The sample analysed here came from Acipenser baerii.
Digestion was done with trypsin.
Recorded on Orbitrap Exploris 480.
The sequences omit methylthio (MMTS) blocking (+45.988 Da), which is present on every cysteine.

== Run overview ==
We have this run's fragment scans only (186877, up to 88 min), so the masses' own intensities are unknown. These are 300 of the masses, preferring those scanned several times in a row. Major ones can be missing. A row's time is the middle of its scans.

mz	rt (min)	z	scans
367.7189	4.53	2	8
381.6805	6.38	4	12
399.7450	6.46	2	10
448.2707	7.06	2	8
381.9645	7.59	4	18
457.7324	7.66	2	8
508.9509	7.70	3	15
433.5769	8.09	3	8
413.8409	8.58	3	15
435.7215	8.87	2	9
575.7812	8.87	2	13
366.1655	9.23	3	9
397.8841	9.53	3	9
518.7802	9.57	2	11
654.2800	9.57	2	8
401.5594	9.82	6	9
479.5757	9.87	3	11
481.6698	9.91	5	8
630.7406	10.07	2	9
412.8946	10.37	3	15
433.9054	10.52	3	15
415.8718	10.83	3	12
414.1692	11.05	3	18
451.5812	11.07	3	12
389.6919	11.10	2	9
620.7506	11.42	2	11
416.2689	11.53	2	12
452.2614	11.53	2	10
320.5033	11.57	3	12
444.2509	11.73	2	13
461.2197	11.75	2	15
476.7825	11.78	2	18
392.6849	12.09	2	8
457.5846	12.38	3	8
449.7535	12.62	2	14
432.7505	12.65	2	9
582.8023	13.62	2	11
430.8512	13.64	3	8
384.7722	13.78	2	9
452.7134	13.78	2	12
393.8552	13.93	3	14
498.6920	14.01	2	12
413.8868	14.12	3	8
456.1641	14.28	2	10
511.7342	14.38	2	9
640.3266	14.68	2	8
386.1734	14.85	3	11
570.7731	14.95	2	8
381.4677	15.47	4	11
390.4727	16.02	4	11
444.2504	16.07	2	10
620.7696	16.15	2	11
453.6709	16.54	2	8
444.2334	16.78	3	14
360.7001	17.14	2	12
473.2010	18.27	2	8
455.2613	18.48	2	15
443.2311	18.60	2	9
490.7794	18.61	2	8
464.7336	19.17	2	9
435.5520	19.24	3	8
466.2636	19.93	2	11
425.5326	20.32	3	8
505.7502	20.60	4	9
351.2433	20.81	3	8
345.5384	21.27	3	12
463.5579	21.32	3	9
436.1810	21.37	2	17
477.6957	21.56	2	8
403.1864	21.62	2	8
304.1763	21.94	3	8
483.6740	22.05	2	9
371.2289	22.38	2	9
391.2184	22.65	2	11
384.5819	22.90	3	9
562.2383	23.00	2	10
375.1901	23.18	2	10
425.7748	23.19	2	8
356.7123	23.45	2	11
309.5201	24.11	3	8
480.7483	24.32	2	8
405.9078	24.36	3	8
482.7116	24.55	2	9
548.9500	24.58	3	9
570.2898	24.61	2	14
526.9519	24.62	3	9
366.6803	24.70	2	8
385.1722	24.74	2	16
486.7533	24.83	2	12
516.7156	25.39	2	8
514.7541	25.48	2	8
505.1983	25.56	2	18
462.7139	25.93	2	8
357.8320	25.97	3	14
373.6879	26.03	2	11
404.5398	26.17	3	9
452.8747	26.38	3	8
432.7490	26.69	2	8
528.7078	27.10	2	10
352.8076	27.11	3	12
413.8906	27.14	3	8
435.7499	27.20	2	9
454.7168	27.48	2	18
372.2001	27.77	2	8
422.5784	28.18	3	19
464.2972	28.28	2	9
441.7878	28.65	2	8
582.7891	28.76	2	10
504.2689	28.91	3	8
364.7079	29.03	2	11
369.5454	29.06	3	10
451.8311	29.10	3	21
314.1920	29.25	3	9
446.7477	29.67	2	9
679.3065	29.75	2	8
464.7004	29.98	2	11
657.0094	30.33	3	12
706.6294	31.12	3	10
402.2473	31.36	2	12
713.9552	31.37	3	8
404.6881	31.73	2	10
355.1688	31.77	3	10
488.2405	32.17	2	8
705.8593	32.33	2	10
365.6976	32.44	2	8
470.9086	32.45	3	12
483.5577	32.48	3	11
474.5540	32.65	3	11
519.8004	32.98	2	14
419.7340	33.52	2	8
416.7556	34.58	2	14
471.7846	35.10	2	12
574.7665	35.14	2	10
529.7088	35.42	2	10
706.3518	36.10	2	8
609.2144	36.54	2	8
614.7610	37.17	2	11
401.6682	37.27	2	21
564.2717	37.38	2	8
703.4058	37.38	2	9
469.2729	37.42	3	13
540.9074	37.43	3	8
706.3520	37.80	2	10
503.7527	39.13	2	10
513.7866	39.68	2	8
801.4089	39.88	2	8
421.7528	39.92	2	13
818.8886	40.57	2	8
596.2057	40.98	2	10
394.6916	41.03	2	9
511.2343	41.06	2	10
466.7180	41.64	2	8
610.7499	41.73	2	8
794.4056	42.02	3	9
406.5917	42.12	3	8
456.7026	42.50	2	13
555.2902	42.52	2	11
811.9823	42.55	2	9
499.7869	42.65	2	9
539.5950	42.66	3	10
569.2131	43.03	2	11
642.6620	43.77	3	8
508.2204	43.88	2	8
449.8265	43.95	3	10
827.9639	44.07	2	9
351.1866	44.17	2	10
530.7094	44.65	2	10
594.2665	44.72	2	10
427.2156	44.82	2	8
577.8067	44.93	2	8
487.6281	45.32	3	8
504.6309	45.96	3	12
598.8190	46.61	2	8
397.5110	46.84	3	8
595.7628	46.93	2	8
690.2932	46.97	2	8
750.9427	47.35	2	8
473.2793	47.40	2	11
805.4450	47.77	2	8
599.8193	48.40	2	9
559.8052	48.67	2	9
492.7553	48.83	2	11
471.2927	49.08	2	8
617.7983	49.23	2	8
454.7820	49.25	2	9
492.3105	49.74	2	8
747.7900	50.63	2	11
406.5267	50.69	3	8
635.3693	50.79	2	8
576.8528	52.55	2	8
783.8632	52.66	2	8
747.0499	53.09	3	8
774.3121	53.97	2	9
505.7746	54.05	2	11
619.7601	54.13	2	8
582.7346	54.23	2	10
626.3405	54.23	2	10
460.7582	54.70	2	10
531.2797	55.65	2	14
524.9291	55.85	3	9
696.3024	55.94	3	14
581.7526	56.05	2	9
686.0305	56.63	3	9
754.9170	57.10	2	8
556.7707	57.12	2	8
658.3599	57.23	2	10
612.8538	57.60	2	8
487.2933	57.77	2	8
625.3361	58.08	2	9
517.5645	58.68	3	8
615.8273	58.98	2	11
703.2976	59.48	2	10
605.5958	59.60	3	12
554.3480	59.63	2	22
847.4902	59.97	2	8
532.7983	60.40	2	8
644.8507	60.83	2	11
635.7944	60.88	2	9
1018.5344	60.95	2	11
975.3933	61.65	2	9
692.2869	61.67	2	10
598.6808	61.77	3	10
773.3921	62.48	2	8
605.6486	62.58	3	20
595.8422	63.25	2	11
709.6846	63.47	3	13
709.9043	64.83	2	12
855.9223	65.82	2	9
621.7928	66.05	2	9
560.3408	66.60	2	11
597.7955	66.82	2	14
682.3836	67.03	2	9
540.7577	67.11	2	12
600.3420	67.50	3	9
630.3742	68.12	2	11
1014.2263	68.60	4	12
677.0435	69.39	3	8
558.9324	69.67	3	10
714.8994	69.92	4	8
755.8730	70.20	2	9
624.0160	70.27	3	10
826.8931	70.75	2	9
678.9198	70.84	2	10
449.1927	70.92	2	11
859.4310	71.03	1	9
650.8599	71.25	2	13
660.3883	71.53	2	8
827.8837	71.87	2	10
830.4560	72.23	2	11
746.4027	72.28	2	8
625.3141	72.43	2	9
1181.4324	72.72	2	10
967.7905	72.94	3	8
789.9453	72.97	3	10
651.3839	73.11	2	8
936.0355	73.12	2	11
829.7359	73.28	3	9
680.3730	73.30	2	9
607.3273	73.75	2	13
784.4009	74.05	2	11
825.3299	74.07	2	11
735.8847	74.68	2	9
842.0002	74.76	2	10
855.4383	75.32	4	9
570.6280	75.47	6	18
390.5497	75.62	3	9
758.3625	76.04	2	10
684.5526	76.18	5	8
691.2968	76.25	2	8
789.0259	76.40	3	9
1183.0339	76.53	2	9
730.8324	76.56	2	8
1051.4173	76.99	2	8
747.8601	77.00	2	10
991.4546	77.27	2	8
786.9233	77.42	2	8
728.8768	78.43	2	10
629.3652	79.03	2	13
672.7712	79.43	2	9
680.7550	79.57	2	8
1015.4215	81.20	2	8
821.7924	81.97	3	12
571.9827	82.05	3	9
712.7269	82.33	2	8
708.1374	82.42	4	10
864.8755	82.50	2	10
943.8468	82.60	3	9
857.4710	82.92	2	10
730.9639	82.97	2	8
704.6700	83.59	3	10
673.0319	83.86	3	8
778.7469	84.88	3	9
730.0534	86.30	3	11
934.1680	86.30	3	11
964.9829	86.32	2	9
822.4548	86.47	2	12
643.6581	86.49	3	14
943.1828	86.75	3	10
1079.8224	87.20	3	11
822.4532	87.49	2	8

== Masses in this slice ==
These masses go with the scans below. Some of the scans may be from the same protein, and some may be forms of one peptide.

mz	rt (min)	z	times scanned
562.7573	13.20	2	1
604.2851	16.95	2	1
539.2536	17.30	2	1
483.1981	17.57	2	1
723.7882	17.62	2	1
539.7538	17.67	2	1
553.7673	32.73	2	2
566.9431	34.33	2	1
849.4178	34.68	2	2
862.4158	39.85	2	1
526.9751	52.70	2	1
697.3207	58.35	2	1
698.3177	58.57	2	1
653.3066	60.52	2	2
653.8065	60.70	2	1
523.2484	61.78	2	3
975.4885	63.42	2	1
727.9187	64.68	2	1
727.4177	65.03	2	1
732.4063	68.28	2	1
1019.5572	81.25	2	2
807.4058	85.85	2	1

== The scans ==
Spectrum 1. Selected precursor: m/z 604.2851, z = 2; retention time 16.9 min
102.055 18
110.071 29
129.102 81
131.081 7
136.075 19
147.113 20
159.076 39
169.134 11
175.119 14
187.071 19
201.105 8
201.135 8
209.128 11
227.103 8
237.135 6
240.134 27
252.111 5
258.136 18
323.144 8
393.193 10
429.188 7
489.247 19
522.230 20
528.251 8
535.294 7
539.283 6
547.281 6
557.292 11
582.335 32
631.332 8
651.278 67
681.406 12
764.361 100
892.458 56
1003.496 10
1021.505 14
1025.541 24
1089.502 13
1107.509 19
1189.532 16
Putative IDs: {"DAEKLEEMSR": 0.99}
Fragment ions: 102.055: Imm-E, 159.076: a2, 175.119: y1, 187.071: b2, 393.193: y3, 522.230: y4, 539.283: b5-H2O, 557.292: b5, 651.278: y5, 764.361: y6, 892.458: y7, 1003.496: y8-H2O, 1021.505: y8

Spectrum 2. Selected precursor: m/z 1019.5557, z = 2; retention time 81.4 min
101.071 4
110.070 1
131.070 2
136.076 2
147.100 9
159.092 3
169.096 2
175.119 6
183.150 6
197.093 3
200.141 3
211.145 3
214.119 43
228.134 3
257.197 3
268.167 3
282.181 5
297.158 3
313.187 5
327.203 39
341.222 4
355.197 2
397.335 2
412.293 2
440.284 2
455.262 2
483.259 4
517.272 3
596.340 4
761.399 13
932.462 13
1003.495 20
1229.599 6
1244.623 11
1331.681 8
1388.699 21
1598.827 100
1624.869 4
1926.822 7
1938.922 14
Putative IDs: {"VNILPLGSGAIAGNPFNIDR": 0.99}
Fragment ions: 175.119: y1, 183.150: internal LP-CO, 197.093: b2-NH3, 200.141: internal NI-CO, 211.145: internal LP, 214.119: b2, 228.134: internal NI, 268.167: internal PLG, 313.187: internal GAIA, 327.203: b3, 355.197: internal PLGS, 412.293: a4, 440.284: b4, 483.259: internal PLGSGA, 517.272: y4, 761.399: y6, 932.462: y8, 1003.495: y9, 1244.623: y12, 1331.681: y13, 1388.699: y14, 1598.827: y16

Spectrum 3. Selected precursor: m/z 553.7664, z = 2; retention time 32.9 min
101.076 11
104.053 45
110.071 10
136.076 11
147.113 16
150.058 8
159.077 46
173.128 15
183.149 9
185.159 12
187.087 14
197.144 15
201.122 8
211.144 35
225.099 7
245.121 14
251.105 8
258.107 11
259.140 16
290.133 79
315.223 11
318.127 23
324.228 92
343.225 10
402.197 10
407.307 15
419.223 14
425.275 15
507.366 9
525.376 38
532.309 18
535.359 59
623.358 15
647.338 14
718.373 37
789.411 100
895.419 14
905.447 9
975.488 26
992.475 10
Putative IDs: {"MWAADIQGSK": 0.99}
Fragment ions: 104.053: Imm-M, 147.113: y1, 258.107: internal AAD, 290.133: a2, 318.127: b2, 402.197: y4-NH3, 419.223: y4, 532.309: y5, 647.338: y6, 718.373: y7, 789.411: y8, 975.488: y9

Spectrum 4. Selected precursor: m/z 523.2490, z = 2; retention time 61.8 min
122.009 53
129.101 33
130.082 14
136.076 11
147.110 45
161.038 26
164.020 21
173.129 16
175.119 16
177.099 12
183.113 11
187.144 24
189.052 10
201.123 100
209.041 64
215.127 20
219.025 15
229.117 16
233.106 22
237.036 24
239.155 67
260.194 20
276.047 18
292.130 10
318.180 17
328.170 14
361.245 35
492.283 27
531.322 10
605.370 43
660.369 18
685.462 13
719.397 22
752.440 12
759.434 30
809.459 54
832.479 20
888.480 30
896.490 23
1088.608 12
Putative IDs: {"CSGFLMTLK": 0.99}
Fragment ions: 122.009: a1, 129.101: y1-H2O, 209.041: a2, 219.025: b2-H2O, 237.036: b2, 260.194: y2, 276.047: b3-H2O, 292.130: internal SGF, 318.180: internal GFL, 361.245: y3, 492.283: y4, 605.370: y5, 752.440: y6, 809.459: y7, 896.490: y8

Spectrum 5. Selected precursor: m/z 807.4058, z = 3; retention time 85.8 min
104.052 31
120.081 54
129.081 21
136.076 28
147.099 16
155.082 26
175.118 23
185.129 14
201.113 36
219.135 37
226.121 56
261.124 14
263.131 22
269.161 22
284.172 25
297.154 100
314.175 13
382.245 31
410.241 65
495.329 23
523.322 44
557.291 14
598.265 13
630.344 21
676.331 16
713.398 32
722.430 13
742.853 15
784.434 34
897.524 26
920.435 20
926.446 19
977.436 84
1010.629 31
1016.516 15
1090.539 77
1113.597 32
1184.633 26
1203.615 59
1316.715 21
Putative IDs: {"TAMEAALSTDMLATDLAYYLVR via the M+1 peak": 0.85}
Fragment ions: 104.052: Imm-M, 136.076: Imm-Y, 155.082: b2-H2O, 175.118: y1, 557.291: y9++, 713.398: y5, 784.434: y6, 897.524: y7, 1113.597: y9, 1184.633: y10

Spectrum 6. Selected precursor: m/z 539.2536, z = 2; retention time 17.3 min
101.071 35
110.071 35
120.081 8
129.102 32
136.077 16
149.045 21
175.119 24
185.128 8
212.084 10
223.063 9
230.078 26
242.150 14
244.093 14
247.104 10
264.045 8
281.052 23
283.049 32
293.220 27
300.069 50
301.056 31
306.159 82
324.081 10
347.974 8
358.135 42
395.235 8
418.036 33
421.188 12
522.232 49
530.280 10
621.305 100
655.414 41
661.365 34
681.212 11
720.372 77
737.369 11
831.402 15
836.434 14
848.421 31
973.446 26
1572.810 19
Putative IDs: {"NDQVVTDMR": 0.99}
Fragment ions: 101.071: Imm-Q, 175.119: y1, 230.078: b2, 244.093: internal DQ, 306.159: y2, 358.135: b3, 421.188: y3, 522.232: y4, 621.305: y5, 720.372: y6, 831.402: y7-NH3, 848.421: y7

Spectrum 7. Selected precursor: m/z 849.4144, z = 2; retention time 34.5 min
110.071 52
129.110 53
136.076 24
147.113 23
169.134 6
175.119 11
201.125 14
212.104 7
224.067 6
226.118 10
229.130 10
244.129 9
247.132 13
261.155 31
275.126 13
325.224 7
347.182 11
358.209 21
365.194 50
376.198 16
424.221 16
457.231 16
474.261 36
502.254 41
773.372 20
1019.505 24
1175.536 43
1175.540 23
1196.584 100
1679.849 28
Putative IDs: {"LNHHPEWFNVYNK": 0.99}
Fragment ions: 110.071: Imm-H, 136.076: Imm-Y, 147.113: y1, 244.129: y2-NH3, 247.132: internal HH-CO, 261.155: y2, 275.126: internal HH, 347.182: b3-H2O, 365.194: b3, 424.221: y3, 474.261: a4, 502.254: b4, 1175.540: b9, 1196.584: y9

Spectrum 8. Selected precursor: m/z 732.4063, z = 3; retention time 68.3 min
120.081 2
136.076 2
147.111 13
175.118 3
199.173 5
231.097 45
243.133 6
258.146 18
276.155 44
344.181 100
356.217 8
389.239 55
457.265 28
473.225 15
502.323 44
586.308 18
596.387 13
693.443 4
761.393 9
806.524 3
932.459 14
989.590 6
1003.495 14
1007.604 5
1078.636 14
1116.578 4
Putative IDs: {"RVNILPLGSGAIAGNPFNIDR via the M+1 peak": 0.90}
Fragment ions: 120.081: b2-NH3++, 175.118: y1, 596.387: b5, 693.443: b6, 761.393: y6, 806.524: b7, 932.459: y8, 989.590: b10-H2O, 1003.495: y9, 1007.604: b10, 1078.636: b11, 1116.578: y10

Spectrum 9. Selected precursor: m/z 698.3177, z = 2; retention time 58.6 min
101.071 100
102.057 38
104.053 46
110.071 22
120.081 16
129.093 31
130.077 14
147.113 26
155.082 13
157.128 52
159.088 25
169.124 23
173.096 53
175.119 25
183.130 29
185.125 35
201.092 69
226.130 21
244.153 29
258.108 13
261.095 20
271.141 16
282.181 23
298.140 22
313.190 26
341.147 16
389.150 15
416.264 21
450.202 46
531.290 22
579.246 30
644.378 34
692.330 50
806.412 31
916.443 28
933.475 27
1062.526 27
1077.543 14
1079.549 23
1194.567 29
Putative IDs: {"AEMEQILEGMDK via the M+2 peak": 0.90}
Fragment ions: 101.071: Imm-Q, 104.053: Imm-M, 147.113: y1, 389.150: internal MEQ, 450.202: y4, 579.246: y5, 692.330: y6, 916.443: y8-NH3, 933.475: y8, 1062.526: y9

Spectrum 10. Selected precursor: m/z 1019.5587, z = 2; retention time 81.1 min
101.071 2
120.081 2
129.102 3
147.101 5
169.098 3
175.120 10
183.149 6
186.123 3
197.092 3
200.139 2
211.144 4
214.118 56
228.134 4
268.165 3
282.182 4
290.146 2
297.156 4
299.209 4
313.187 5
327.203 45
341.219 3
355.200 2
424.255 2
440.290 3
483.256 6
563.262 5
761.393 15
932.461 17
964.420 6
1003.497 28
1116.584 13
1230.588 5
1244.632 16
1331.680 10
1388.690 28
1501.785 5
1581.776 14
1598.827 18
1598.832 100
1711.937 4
Same precursor as scan 2 and at about the same time. The peaks in common include scan 2's y1, y6, y8, y9, y12, y13, y14 and y16.
Putative IDs: {"VNILPLGSGAIAGNPFNIDR": 0.99}
Fragment ions: 120.081: Imm-F, 175.120: y1, 183.149: internal LP-CO, 186.123: a2, 197.092: b2-NH3, 200.139: internal NI-CO, 211.144: internal LP, 214.118: b2, 228.134: internal NI, 268.165: internal PLG, 290.146: y2, 299.209: a3, 313.187: internal GAIA, 327.203: b3, 341.219: internal NIL, 355.200: internal PLGS, 440.290: b4, 483.256: internal PLGSGA, 761.393: y6, 932.461: y8, 1003.497: y9, 1116.584: y10, 1244.632: y12, 1331.680: y13, 1388.690: y14, 1501.785: y15, 1598.827: y16, 1711.937: y17

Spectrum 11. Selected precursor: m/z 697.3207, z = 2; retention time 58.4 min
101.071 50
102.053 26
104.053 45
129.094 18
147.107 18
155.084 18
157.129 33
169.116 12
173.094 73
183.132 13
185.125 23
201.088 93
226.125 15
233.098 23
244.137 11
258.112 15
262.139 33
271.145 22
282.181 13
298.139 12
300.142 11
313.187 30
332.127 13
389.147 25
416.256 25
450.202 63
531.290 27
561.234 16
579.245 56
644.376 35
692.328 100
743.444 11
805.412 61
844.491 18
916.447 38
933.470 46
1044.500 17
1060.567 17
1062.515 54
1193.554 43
Putative IDs: {"AEMEQILEGMDK": 0.99}
Fragment ions: 101.071: Imm-Q, 104.053: Imm-M, 173.094: a2, 201.088: b2, 262.139: y2, 332.127: b3, 389.147: internal MEQ, 450.202: y4, 561.234: y5-H2O, 579.245: y5, 692.328: y6, 805.412: y7, 916.447: y8-NH3, 933.470: y8, 1044.500: y9-H2O, 1062.515: y9, 1193.554: y10

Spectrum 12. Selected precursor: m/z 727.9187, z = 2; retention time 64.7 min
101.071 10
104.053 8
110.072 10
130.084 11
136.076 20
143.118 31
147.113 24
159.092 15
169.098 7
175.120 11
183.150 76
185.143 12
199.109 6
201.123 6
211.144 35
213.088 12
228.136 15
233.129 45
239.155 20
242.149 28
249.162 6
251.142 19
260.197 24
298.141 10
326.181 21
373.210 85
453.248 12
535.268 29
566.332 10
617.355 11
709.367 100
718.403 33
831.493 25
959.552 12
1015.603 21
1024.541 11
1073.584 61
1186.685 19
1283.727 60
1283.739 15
Putative IDs: {"GIPLNQLTLEDLK via the M+1 peak": 0.99}
Fragment ions: 101.071: Imm-Q, 143.118: a2, 147.113: y1, 260.197: y2, 453.248: internal PLNQ, 566.332: internal PLNQL, 617.355: y5, 718.403: y6, 831.493: y7, 959.552: y8, 1073.584: y9, 1186.685: y10, 1283.727: y11

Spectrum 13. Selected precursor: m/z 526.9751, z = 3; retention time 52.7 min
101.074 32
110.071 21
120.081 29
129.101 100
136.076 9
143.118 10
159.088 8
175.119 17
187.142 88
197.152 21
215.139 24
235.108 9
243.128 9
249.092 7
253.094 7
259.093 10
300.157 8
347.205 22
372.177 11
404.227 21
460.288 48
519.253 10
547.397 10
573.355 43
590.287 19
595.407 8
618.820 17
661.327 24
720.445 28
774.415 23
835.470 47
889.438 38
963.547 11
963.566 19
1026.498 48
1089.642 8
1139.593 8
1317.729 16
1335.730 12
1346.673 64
Putative IDs: unassigned
Part of the spectrum fits: TLQPLHDLAADAASR (3+, m/z 526.95): 175.119: y1, 215.139: b2, 404.227: y4, 519.253: y5, 590.287: y6, 661.327: y7, 774.415: y8, 889.438: y9, 1026.498: y10

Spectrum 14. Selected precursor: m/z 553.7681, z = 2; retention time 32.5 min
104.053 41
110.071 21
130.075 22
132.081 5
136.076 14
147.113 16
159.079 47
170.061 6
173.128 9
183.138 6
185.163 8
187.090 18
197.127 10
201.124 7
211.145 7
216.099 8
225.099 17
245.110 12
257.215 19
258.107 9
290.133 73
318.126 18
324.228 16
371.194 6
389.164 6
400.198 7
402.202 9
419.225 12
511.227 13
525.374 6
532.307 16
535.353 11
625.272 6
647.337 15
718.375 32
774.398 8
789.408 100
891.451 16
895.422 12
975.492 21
Same precursor as scan 3 and at about the same time. Shared peaks include scan 3's b2, y1, y4, y5, y6, y7, y8 and y9.
Putative IDs: {"MWAADIQGSK": 0.99}
Fragment ions: 104.053: Imm-M, 147.113: y1, 258.107: internal AAD, 290.133: a2, 318.126: b2, 371.194: internal AADI, 389.164: b3, 402.202: y4-NH3, 419.225: y4, 532.307: y5, 647.337: y6, 718.375: y7, 789.408: y8, 975.492: y9

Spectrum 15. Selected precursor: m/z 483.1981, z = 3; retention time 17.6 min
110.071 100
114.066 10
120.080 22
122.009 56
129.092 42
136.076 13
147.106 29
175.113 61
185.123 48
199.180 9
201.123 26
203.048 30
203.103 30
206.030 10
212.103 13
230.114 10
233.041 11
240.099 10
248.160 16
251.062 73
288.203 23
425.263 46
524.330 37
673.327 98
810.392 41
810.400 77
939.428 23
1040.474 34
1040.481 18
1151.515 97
Putative IDs: {"CEQTEHCVHLR via the M+1 peak": 0.99}
Fragment ions: 110.071: Imm-H, 122.009: a1, 212.103: internal QT-H2O, 230.114: internal QT, 288.203: y2, 425.263: y3, 524.330: y4, 673.327: y5, 810.392: y6, 939.428: y7, 1040.474: y8, 1151.515: y9-NH3

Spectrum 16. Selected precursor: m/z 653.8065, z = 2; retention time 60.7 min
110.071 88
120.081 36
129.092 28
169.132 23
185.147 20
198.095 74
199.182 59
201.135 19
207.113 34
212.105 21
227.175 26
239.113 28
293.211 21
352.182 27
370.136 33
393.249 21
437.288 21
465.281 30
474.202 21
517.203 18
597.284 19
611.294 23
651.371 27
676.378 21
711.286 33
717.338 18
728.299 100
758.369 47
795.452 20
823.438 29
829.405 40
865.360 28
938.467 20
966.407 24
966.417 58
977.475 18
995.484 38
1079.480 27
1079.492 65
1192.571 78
Putative IDs: {"SFNQAFGFMTR via the M+1 peak": 0.75}
Fragment ions: 120.081: Imm-F, 207.113: a2, 611.294: y5, 758.369: y6, 829.405: y7

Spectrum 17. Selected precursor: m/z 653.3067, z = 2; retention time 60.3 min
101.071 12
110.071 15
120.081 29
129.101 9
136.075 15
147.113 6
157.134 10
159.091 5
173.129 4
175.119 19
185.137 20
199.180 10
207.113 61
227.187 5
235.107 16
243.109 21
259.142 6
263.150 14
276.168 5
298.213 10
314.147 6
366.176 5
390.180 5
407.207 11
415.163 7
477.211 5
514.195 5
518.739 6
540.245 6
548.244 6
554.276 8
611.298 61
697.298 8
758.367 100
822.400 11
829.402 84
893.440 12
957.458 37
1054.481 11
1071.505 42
Putative IDs: {"SFNQAFGFMTR": 0.99}
Fragment ions: 101.071: Imm-Q, 120.081: Imm-F, 175.119: y1, 207.113: a2, 235.107: b2, 243.109: internal NQ, 259.142: y2-NH3, 276.168: y2, 314.147: internal NQA, 390.180: y3-NH3, 407.207: y3, 477.211: b4, 548.244: b5, 554.276: y4, 611.298: y5, 758.367: y6, 829.402: y7, 957.458: y8, 1054.481: y9-NH3, 1071.505: y9

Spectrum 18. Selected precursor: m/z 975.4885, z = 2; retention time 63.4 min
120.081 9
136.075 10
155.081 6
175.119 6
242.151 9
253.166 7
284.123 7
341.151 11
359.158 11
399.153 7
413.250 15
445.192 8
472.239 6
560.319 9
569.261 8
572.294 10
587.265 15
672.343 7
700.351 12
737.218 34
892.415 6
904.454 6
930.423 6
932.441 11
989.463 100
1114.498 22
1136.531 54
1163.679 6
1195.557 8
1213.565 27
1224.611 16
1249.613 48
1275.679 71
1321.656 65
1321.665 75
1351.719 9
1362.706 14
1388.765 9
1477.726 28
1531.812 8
Putative IDs: {"AASEIDILFPGYTHMQR via the M+1 peak": 0.99}
Fragment ions: 120.081: Imm-F, 136.075: Imm-Y, 155.081: internal PG, 175.119: y1, 341.151: b4-H2O, 359.158: b4, 445.192: internal SEID, 472.239: b5, 569.261: b6-H2O, 587.265: b6, 700.351: b7, 892.415: y7, 989.463: y8, 1136.531: y9, 1249.613: y10, 1362.706: y11, 1477.726: y12

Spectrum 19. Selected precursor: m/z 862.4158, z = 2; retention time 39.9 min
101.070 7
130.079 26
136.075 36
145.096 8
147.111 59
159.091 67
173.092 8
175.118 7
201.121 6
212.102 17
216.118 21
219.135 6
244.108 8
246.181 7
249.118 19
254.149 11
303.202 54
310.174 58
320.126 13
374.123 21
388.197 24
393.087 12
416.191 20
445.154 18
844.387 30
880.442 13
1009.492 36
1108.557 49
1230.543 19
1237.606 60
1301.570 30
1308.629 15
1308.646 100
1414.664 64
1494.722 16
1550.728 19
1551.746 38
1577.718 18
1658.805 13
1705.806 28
Putative IDs: {"ATGWAEVEDRDALYK": 0.99}
Fragment ions: 136.075: Imm-Y, 145.096: a2, 147.111: y1, 159.091: Imm-W, 173.092: b2, 212.102: b3-H2O, 244.108: internal GW, 310.174: y2, 388.197: a4, 416.191: b4, 844.387: b8, 880.442: y7, 1009.492: y8, 1108.557: y9, 1230.543: b11, 1237.606: y10, 1301.570: b12, 1308.646: y11, 1414.664: b13, 1494.722: y12, 1551.746: y13, 1577.718: b14

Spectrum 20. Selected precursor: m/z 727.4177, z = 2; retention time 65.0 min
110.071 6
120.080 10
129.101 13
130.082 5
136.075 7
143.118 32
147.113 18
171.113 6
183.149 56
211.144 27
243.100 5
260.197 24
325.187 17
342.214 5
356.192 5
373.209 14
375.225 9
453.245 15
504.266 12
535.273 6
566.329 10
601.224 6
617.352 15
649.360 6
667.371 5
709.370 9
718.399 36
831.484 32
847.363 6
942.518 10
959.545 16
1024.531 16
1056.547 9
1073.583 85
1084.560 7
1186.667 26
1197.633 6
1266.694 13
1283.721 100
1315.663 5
Putative IDs: {"GIPLNQLTLEDLK": 0.99}
Fragment ions: 129.101: y1-H2O, 143.118: a2, 147.113: y1, 171.113: b2, 183.149: internal IP-CO, 211.144: internal IP, 260.197: y2, 325.187: internal PLN, 356.192: internal LNQ, 375.225: y3, 453.245: internal PLNQ, 504.266: y4, 566.329: internal PLNQL, 617.352: y5, 718.399: y6, 831.484: y7, 942.518: y8-NH3, 959.545: y8, 1073.583: y9, 1186.667: y10, 1266.694: y11-NH3, 1283.721: y11

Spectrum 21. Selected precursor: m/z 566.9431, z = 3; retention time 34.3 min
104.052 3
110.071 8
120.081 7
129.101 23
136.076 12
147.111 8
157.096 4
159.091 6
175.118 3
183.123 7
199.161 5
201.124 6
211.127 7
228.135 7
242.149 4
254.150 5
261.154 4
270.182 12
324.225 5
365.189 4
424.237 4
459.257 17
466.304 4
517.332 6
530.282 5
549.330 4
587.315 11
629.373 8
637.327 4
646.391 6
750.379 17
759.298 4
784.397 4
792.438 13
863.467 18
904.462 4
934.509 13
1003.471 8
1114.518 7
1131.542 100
Putative IDs: {"LNHHPEWFNVYNK via the M+1 peak": 0.85}
Fragment ions: 110.071: Imm-H, 120.081: Imm-F, 129.101: y1-H2O, 136.076: Imm-Y, 147.111: y1, 159.091: Imm-W, 228.135: b2, 261.154: y2, 365.189: b3, 637.327: y5, 784.397: y6

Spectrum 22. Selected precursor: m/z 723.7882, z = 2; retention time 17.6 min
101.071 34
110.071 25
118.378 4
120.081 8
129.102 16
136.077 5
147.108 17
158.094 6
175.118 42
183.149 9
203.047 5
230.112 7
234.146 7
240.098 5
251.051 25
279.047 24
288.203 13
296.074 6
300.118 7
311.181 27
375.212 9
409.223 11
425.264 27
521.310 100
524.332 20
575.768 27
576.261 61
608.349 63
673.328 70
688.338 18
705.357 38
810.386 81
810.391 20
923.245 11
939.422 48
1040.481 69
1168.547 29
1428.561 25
Putative IDs: {"CEQTEHCVHLR": 0.99}
Fragment ions: 101.071: Imm-Q, 110.071: Imm-H, 158.094: y1-NH3, 175.118: y1, 230.112: internal QT, 251.051: a2, 279.047: b2, 288.203: y2, 425.264: y3, 524.332: y4, 575.768: y9-H2O++, 576.261: y9-NH3++, 673.328: y5, 810.386: y6, 923.245: b7, 939.422: y7, 1040.481: y8, 1168.547: y9

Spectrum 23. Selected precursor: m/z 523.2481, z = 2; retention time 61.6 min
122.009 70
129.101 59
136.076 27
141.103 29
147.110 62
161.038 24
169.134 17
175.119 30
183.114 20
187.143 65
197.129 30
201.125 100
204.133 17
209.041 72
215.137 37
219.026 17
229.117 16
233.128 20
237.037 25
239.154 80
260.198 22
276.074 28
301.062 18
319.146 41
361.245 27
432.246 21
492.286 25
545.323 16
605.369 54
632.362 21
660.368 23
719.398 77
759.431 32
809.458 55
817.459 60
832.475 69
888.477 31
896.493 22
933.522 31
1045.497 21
Same precursor as scan 4 and at about the same time. Recurring here: that scan's b2, y2, y3, y4, y5, y7 and y8.
Putative IDs: {"CSGFLMTLK": 0.99}
Fragment ions: 122.009: a1, 129.101: y1-H2O, 147.110: y1, 209.041: a2, 219.026: b2-H2O, 237.037: b2, 260.198: y2, 361.245: y3, 492.286: y4, 605.369: y5, 809.458: y7, 896.493: y8
Probable second peptide in the scan: LTLSSLIDGK (2+, m/z 523.81): 204.133: y2, 215.137: b2, 432.246: y4, 632.362: y6, 719.398: y7, 832.475: y8, 933.522: y9

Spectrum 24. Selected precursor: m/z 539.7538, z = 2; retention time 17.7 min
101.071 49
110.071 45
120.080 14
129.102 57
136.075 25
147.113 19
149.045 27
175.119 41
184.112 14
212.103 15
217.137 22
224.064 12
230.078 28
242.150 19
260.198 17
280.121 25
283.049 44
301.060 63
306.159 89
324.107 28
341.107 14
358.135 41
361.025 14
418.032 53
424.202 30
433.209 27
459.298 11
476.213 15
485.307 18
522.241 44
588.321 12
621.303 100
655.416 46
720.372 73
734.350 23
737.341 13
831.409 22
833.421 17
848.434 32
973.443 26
Putative IDs: {"NDQVVTDMR via the M+1 peak": 0.99}
Fragment ions: 101.071: Imm-Q, 175.119: y1, 230.078: b2, 306.159: y2, 341.107: b3-NH3, 358.135: b3, 522.241: y4, 621.303: y5, 720.372: y6, 831.409: y7-NH3, 848.434: y7

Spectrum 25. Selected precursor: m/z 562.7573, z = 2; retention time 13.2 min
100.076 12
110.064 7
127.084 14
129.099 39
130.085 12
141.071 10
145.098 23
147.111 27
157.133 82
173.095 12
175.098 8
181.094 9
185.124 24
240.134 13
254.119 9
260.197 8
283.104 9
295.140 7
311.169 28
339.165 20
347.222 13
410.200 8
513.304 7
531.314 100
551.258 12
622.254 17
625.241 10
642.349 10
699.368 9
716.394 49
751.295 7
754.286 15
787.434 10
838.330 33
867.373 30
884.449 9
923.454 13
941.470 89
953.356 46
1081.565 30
Putative IDs: {"EKLETCEAR": 0.80}
Fragment ions: 240.134: b2-H2O, 625.241: y5, 754.286: y6, 867.373: y7

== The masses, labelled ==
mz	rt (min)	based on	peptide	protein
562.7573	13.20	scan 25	EKLETCEAR (uncertain)	UQCRH, if the peptide is right
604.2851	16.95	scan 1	DAEKLEEMSR	ASL
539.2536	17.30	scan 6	NDQVVTDMR	ASL
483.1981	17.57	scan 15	CEQTEHCVHLR via the M+1 peak	UQCRH
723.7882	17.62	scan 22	CEQTEHCVHLR	UQCRH
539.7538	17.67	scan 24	NDQVVTDMR via the M+1 peak	ASL
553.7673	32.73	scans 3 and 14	MWAADIQGSK	ASL
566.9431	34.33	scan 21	LNHHPEWFNVYNK via the M+1 peak	PCBD2
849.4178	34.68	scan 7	LNHHPEWFNVYNK	PCBD2
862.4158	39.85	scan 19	ATGWAEVEDRDALYK	PCBD2
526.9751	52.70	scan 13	no label	-
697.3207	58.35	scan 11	AEMEQILEGMDK	ASL
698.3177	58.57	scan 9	AEMEQILEGMDK via the M+2 peak	ASL
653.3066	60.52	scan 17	SFNQAFGFMTR	PCBD2
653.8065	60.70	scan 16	SFNQAFGFMTR via the M+1 peak (uncertain)	PCBD2, if the peptide is right
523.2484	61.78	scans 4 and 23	CSGFLMTLK	ASL
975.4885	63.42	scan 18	AASEIDILFPGYTHMQR via the M+1 peak	ASL
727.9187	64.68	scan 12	GIPLNQLTLEDLK via the M+1 peak	ASL
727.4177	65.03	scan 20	GIPLNQLTLEDLK	ASL
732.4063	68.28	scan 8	RVNILPLGSGAIAGNPFNIDR via the M+1 peak	ASL
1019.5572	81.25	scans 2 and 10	VNILPLGSGAIAGNPFNIDR	ASL
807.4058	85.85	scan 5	TAMEAALSTDMLATDLAYYLVR via the M+1 peak	ASL

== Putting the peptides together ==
- Scans 1, 2, 3, 4, 5, 6, 8, 9, 10, 11, 12, 14, 18, 20, 23 and 24: 10 peptides of Argininosuccinate lyase (ASL, A0AAD8FZF7, Acipenser oxyrinchus). These scans cover residues 56-65, 80-91, 136-144, 169-185, 205-235, 329-337, 380-401 and 424-436 of its 486 residues.
- Scans 7, 17, 19 and 21: 3 peptides of 4a-hydroxytetrahydrobiopterin dehydratase (PCBD2, A0AAD8FPH7, Acipenser oxyrinchus). These scans cover residues 55-69, 75-85 and 93-105 of its 136 residues. Scan 16 may belong here too.